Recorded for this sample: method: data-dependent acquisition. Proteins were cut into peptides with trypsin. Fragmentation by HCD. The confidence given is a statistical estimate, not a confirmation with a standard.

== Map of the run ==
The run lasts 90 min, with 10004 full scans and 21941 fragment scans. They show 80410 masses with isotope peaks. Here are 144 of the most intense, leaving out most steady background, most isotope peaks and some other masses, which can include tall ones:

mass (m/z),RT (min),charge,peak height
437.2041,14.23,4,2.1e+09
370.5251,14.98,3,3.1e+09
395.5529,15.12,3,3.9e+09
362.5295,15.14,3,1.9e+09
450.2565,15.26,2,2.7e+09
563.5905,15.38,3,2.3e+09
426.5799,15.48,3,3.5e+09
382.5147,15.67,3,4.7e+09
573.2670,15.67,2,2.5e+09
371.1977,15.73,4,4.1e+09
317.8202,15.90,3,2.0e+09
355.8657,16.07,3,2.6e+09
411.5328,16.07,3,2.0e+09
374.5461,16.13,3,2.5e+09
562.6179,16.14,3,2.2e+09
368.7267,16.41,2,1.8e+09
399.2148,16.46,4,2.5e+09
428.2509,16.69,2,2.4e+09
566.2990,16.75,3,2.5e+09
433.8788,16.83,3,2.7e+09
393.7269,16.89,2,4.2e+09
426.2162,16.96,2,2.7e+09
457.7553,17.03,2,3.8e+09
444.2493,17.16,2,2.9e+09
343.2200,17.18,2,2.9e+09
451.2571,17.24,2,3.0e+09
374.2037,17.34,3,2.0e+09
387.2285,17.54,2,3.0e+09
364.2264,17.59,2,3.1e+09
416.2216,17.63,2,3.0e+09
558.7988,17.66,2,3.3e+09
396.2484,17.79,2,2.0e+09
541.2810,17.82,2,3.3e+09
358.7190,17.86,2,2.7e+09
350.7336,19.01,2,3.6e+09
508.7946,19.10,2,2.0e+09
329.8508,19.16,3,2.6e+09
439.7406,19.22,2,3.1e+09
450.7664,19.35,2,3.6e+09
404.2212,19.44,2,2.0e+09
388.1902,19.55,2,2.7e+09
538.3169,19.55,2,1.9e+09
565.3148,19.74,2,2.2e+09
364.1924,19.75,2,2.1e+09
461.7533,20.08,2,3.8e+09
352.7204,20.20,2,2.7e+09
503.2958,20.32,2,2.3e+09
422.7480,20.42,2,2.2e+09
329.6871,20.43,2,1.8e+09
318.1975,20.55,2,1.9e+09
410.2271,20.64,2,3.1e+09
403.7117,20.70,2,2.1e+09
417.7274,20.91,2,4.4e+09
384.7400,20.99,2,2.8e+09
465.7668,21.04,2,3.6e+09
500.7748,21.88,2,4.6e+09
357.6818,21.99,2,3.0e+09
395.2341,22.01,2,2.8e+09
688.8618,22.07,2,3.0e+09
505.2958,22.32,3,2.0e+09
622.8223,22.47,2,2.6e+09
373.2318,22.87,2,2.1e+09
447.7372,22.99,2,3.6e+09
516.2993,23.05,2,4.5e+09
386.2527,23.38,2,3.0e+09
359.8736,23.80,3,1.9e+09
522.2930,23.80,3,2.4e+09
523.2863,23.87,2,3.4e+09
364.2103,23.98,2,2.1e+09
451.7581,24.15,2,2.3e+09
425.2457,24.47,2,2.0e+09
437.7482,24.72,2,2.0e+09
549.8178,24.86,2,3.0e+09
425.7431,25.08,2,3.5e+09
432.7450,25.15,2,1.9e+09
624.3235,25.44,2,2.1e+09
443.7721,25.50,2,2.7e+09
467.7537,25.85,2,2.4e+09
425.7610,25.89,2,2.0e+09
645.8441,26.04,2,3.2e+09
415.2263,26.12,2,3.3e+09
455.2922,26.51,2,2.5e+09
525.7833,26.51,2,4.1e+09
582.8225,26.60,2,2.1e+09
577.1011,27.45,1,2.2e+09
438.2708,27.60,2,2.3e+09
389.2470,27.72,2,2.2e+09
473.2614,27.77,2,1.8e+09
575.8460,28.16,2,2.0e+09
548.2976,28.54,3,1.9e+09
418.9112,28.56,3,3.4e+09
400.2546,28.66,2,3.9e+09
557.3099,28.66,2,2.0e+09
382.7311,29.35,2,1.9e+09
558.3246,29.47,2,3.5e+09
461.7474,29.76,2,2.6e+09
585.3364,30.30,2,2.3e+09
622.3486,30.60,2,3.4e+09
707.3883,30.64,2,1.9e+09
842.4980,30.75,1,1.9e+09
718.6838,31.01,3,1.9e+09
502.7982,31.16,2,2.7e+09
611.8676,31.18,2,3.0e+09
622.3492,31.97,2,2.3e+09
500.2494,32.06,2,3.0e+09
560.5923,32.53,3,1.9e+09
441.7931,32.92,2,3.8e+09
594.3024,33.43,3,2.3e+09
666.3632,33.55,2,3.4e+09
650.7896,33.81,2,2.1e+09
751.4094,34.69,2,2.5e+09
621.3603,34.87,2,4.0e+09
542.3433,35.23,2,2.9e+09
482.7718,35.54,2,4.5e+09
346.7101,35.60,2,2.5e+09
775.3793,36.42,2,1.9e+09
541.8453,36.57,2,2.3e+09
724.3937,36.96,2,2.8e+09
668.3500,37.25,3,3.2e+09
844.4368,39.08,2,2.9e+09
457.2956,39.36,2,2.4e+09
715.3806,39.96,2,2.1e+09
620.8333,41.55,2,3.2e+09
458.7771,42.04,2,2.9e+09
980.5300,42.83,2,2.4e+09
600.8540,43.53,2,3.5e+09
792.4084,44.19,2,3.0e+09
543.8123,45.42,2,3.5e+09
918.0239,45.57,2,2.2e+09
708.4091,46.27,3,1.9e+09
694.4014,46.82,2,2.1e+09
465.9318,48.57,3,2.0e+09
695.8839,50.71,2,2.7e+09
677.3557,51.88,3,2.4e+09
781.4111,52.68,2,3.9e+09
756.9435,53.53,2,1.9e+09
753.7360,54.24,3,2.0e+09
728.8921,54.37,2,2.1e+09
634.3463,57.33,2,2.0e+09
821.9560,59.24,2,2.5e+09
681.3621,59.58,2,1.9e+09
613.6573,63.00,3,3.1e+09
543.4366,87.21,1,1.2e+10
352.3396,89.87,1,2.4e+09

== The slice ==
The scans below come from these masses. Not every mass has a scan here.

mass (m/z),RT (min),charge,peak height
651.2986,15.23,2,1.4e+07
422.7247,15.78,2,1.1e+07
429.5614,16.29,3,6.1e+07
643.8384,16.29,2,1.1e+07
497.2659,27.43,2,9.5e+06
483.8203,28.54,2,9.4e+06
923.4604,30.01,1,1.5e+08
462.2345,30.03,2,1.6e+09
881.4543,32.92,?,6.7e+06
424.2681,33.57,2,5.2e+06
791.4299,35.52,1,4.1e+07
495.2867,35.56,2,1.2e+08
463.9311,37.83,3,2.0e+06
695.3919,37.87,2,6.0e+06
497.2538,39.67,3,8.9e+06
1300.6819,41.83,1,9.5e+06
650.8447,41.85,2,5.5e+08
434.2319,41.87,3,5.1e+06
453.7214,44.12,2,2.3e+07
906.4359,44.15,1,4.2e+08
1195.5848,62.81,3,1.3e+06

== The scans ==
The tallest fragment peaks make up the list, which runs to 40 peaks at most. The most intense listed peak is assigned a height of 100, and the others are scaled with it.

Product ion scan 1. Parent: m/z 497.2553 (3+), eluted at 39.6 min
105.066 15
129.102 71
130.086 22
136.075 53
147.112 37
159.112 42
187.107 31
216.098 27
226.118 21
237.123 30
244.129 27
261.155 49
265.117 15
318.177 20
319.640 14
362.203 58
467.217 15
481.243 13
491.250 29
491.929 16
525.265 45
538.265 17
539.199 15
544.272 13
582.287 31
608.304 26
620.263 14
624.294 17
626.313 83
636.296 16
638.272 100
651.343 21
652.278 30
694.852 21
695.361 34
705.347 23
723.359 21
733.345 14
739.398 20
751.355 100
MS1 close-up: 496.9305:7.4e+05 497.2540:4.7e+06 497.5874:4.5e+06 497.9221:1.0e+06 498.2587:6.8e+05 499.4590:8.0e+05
Peaks accounted for:
y1 147.112
y2 261.155
y3 362.203
y4 525.265
y5 626.313
y6 739.398
b2 187.107
b6 638.272
b7 751.355
y1-H2O 129.102
y1-NH3 130.086
y2-NH3 244.129
y5-H2O 608.304
b6-H2O 620.263
b7-H2O 733.345
a2 159.112
a7 723.359
parent-H2O+++ 491.250
SQ internal 216.098
TY-CO internal 237.123
TY internal 265.117
Y immonium 136.075
Peptide candidates:
1) VSQALDILTYTNK + an aluminium ion in place of three protons (+23.958 Da) (site open)	fairly confident, 90%

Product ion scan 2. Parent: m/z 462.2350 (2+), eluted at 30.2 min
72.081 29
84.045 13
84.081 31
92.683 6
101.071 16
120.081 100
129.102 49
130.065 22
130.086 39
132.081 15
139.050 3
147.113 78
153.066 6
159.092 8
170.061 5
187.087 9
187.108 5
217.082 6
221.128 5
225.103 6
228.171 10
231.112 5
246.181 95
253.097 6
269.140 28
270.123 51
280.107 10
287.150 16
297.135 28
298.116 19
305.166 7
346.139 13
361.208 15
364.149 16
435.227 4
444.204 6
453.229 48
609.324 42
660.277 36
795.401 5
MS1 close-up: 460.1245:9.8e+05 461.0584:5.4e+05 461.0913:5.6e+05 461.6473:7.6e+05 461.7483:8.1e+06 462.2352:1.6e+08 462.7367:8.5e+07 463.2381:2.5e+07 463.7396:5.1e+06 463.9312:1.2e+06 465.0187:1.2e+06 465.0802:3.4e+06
Peaks accounted for:
y1 147.113
y2 246.181
y3 361.208
y5 609.324
y5++ 305.166
y6 795.401
y1-H2O 129.102
y1-NH3 130.086
y2-H2O 228.171
b2-H2O 297.135
b2-NH3 298.116
b3-H2O 444.204
b5-H2O 660.277
a1 101.071
a2 287.150
parent-H2O++ 453.229
TD internal 217.082
FTD-H2O internal 346.139
FTD internal 364.149
V immonium 72.081
Q-NH3 immonium 84.045
K-NH3 immonium 84.081
F immonium 120.081
W immonium 159.092
Peptide candidates:
1) QWFTDVK	confident, 99%

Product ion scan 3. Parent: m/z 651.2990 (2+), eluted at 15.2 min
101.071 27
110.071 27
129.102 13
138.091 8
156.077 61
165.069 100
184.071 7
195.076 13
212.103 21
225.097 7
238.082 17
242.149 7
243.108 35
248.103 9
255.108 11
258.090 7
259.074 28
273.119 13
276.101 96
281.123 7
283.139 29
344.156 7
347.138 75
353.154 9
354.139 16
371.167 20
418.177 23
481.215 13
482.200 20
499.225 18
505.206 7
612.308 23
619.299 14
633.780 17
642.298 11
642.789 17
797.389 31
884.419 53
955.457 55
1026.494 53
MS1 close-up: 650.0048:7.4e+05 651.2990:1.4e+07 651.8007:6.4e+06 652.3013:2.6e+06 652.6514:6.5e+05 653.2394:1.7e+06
Peaks accounted for:
y1 156.077
y2 243.108
y3 371.167
y4 499.225
y5 612.308
y7 797.389
y8 884.419
y9 955.457
y10 1026.494
b2 276.101
b3 347.138
b4 418.177
b5 505.206
y2-H2O 225.097
y3-H2O 353.154
y3-NH3 354.139
y4-H2O 481.215
y4-NH3 482.200
b2-CH4SO 212.103
b2-H2O 258.090
b2-NH3 259.074
b3-CH4SO 283.139
a2 248.103
parent-CH4SO++ 619.299
parent-H2O++ 642.298
parent-NH3++ 642.789
QL internal 242.149
SGQ-H2O internal 255.108
SGQ internal 273.119
QQS internal 344.156
Q immonium 101.071
H immonium 110.071
Peptide candidates:
1) M(+15.99)QAASGQLQQSH	confident, 99%

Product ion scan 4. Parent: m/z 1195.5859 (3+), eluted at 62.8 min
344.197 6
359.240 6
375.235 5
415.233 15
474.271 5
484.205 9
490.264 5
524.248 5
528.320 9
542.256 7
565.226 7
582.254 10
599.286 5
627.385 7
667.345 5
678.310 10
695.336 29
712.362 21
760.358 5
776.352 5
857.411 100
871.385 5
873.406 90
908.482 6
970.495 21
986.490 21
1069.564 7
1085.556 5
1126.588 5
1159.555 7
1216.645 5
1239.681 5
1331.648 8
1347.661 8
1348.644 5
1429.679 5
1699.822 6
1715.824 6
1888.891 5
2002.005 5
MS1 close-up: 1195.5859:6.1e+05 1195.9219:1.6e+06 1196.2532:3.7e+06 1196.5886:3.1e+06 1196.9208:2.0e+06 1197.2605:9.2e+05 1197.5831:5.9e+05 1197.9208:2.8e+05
Peaks accounted for:
y3 359.240
y4 474.271
y7 760.358
y8 857.411
y9 970.495
y10 1069.564
y12 1347.661
y16 1715.824
b5 542.256
b7 712.362
b9 908.482
b11 1126.588
b12 1239.681
b5-H2O 524.248
b6-NH3 582.254
b7-NH3 695.336
PVF internal 344.197
PVFA internal 415.233
PDGVD internal 484.205
PVFAI internal 528.320
PVFAIV internal 627.385
Peptide candidates:
1) EANNLGIPVFAIVDTNSNPDGVDYVIPGNDDAIR	fairly confident, 90%

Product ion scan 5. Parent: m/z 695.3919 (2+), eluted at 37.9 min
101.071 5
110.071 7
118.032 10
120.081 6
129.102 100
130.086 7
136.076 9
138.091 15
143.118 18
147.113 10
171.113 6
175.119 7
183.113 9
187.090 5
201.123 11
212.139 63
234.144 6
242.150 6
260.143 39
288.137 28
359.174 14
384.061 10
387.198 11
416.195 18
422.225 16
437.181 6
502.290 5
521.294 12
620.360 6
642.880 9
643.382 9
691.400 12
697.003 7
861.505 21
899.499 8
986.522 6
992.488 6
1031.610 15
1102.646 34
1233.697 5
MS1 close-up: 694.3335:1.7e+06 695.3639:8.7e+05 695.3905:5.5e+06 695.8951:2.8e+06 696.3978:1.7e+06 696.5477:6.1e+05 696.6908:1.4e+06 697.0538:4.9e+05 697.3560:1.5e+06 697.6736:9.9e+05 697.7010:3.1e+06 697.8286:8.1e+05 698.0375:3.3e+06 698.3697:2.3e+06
Peaks accounted for:
y1 147.113
y2 234.144
y4 422.225
y5 521.294
y6 620.360
y7 691.400
y9 861.505
y11 1031.610
y12 1102.646
y13 1233.697
b2 288.137
b3 359.174
b4 416.195
y1-NH3 130.086
a1 129.102
a2 260.143
GL-CO internal 143.118
GL internal 171.113
AGL internal 242.150
Peptide candidates:
1) (+57.02)-VMAGLGIAVVSTSK	fairly confident, 85%

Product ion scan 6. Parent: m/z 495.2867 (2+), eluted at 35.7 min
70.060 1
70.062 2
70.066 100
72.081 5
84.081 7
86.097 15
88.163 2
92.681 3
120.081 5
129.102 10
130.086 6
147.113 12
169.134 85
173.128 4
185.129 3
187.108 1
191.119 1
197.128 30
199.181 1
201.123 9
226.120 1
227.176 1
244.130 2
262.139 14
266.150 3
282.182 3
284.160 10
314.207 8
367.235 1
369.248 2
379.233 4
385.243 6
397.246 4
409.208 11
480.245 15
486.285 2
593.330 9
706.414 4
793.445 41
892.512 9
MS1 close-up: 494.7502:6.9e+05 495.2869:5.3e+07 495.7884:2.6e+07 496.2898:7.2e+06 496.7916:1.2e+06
Peaks accounted for:
y1 147.113
y2 262.139
y3 409.208
y4 480.245
y5 593.330
y6 706.414
y7 793.445
y8 892.512
b2 197.128
b3 284.160
b4 397.246
y1-H2O 129.102
y1-NH3 130.086
y2-H2O 244.130
b3-H2O 266.150
b4-H2O 379.233
a2 169.134
a4 369.248
parent-H2O++ 486.285
SL-CO internal 173.128
IA internal 185.129
VS internal 187.108
LI-CO internal 199.181
SL internal 201.123
LI internal 227.176
SLI internal 314.207
SLIA internal 385.243
P immonium 70.066
V immonium 72.081
K-NH3 immonium 84.081
L/I immonium 86.097
F immonium 120.081
Peptide candidates:
1) PVSLIAFDK	confident, 99%

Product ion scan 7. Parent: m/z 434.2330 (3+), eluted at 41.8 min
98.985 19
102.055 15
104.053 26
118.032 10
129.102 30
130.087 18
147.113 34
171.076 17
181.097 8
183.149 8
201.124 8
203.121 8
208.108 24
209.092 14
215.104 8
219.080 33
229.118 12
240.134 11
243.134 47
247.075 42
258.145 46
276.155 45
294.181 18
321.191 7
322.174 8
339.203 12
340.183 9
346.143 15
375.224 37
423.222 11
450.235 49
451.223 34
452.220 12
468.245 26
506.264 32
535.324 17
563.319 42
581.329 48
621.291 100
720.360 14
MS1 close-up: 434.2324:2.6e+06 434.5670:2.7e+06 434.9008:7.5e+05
Peaks accounted for:
y1 147.113
y2 276.155
y3 375.224
y4 506.264
y5 621.291
y6 720.360
b3 339.203
b4 468.245
b5 581.329
y1-H2O 129.102
y1-NH3 130.087
y2-H2O 258.145
b2-H2O 208.108
b2-NH3 209.092
b3-H2O 321.191
b3-NH3 322.174
b4-H2O 450.235
b4-NH3 451.223
b5-H2O 563.319
VE-CO internal 201.124
VD internal 215.104
DM-CO internal 219.080
VE internal 229.118
LE internal 243.134
DM internal 247.075
VDM internal 346.143
E immonium 102.055
M immonium 104.053
Peptide candidates:
1) QPLELVDMVEK	confident, 99%

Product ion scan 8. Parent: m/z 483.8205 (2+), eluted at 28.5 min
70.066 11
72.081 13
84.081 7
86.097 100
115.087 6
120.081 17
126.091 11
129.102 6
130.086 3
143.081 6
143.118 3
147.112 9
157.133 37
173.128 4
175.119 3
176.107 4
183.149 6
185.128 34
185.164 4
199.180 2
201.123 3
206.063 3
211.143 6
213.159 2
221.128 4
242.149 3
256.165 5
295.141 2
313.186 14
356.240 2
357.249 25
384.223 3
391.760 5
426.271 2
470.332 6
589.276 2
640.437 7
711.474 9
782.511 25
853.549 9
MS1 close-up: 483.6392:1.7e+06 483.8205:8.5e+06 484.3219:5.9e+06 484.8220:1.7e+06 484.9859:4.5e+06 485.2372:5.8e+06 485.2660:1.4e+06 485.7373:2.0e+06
Peaks accounted for:
y1 147.112
y3 357.249
y4 470.332
y5 640.437
y6 711.474
y6++ 356.240
y7 782.511
y7++ 391.760
y8 853.549
b2 185.128
b3 256.165
y1-H2O 129.102
y1-NH3 130.086
a2 157.133
AA-CO internal 115.087
AA internal 143.081
LP-CO internal 183.149
LP internal 211.143
AK(+42.01) internal 242.149
AAK(+42.01) internal 313.186
AAAK(+42.01) internal 384.223
AAK(+42.01)L internal 426.271
P immonium 70.066
K-NH3 immonium 84.081
L/I immonium 86.097
K(ac)-NH3 immonium 126.091
K(ac) immonium 143.118
Peptide candidates:
1) LAAAK(+42.01)LPIK	fairly confident, 90%

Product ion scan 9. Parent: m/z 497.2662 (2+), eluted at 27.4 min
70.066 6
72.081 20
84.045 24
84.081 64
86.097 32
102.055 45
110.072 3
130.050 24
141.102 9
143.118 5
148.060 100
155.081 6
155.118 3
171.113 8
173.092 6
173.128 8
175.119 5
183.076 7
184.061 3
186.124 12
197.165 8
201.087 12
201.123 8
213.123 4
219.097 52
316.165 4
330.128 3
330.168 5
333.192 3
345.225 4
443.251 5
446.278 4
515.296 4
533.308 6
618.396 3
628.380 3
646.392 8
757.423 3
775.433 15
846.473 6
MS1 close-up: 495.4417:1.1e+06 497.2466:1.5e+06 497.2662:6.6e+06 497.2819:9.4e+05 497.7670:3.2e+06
Peaks accounted for:
y1 148.060
y2 219.097
b1 186.124
b2 333.192
b3 446.278
b4 533.308
b5 646.392
b6 775.433
b7 846.473
y1-H2O 130.050
y2-H2O 201.087
y3-H2O 330.128
b2-NH3 316.165
b4-H2O 515.296
b5-H2O 628.380
b6-H2O 757.423
a5 618.396
IS-CO internal 173.128
IS internal 201.123
SIE internal 330.168
ISIE internal 443.251
E-H2O immonium 84.045
K-NH3 immonium 84.081
L/I immonium 86.097
E immonium 102.055
Peptide candidates:
1) (+57.02)-KFISIEAE	tentative, 45%
2) K(+57.02)FISIEAE	tentative, 45%

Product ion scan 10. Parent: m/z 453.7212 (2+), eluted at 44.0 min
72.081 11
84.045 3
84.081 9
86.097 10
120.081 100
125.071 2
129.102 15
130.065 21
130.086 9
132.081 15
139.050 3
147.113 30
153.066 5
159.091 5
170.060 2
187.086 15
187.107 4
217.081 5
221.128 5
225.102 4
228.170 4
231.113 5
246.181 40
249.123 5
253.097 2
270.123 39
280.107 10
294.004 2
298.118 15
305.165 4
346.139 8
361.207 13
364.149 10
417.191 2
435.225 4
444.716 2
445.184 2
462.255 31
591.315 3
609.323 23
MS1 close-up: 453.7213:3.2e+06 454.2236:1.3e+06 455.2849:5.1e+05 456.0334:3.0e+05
Relative to scan 2, the neutral mass is about 17.03 Da lighter. Recurring here: that scan's y1, y2, y3, y5 and y5++.
Peaks accounted for:
y1 147.113
y2 246.181
y3 361.207
y4 462.255
y5 609.323
y5++ 305.165
b2 298.118
b3 445.184
y1-H2O 129.102
y1-NH3 130.086
y2-H2O 228.170
y5-H2O 591.315
b2-H2O 280.107
a1 84.045
a2 270.123
a3 417.191
parent-H2O++ 444.716
TD internal 217.081
FT-CO internal 221.128
FT-H2O internal 231.113
FT internal 249.123
FTD-H2O internal 346.139
FTD internal 364.149
V immonium 72.081
K-NH3 immonium 84.081
F immonium 120.081
W immonium 159.091
Peptide candidates:
1) (-17.03)-QWFTDVK	confident, 99%

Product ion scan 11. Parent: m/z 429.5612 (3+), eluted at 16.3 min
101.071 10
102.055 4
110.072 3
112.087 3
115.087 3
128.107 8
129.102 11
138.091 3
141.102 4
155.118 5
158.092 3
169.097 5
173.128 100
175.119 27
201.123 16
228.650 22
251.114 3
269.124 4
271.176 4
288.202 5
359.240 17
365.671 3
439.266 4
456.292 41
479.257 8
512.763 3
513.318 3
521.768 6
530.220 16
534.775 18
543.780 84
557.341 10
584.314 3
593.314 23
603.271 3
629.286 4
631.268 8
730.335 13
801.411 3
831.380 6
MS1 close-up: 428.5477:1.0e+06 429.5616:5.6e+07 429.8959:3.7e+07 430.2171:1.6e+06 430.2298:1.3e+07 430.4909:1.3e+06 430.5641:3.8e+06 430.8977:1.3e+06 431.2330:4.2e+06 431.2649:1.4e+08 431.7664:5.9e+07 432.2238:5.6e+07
Peaks accounted for:
y1 175.119
y2 288.202
y3 359.240
y4 456.292
y4++ 228.650
y5 557.341
y7 801.411
y8++ 479.257
y9++ 543.780
y10++ 593.314
b2 201.123
b6 730.335
b6++ 365.671
b7 831.380
y1-NH3 158.092
y2-NH3 271.176
y4-NH3 439.266
y9-H2O++ 534.775
y10-H2O++ 584.314
a2 173.128
PA-CO internal 141.102
PA internal 169.097
ERED internal 530.220
E immonium 102.055
R-NH3 immonium 112.087
Peptide candidates:
1) TVEREDTPAIR	confident, 99%

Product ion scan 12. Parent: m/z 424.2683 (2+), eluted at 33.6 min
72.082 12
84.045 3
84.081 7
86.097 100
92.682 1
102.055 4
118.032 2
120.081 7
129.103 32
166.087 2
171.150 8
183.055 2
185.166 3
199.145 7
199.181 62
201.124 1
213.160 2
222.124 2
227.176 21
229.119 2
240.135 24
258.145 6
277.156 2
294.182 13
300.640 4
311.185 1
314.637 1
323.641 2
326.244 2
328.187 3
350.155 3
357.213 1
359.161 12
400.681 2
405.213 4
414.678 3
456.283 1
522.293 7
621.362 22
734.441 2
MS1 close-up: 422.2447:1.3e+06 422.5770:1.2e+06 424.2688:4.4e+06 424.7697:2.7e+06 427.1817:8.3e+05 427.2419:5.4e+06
Peaks accounted for:
y1 166.087
y2 294.182
y4 522.293
y5 621.362
y5++ 311.185
y6 734.441
b2 227.176
b3 326.244
y2-NH3 277.156
y3-H2O 405.213
a2 199.181
VV-CO internal 171.150
IV-CO internal 185.166
VV internal 199.145
VE-CO internal 201.124
IV internal 213.160
VE internal 229.119
EK-H2O internal 240.135
EK internal 258.145
VVE internal 328.187
VEK internal 357.213
VVEK internal 456.283
V immonium 72.082
E-H2O immonium 84.045
K-NH3 immonium 84.081
L/I immonium 86.097
E immonium 102.055
F immonium 120.081
Peptide candidates:
1) LIVVEKF	fairly confident, 95%

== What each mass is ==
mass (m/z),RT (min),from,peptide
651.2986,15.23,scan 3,M(+15.99)QAASGQLQQSH
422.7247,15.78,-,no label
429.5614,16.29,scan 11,TVEREDTPAIR
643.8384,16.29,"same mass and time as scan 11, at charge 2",TVEREDTPAIR
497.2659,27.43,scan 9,(+57.02)-KFISIEAE (site uncertain)
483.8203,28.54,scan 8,LAAAK(+42.01)LPIK
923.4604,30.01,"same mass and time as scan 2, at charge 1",QWFTDVK
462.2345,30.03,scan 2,QWFTDVK
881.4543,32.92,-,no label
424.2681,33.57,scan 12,LIVVEKF
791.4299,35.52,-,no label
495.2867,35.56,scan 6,PVSLIAFDK
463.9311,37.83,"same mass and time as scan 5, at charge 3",(+57.02)-VMAGLGIAVVSTSK
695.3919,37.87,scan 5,(+57.02)-VMAGLGIAVVSTSK
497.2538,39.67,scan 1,VSQALDILTYTNK with an aluminium ion in place of three protons (+23.958 Da) (unlocalised)
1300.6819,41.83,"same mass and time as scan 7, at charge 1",QPLELVDMVEK
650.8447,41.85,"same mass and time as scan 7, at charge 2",QPLELVDMVEK
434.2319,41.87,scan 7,QPLELVDMVEK
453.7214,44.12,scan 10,(-17.03)-QWFTDVK
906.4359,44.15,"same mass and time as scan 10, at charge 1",(-17.03)-QWFTDVK
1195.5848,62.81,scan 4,EANNLGIPVFAIVDTNSNPDGVDYVIPGNDDAIR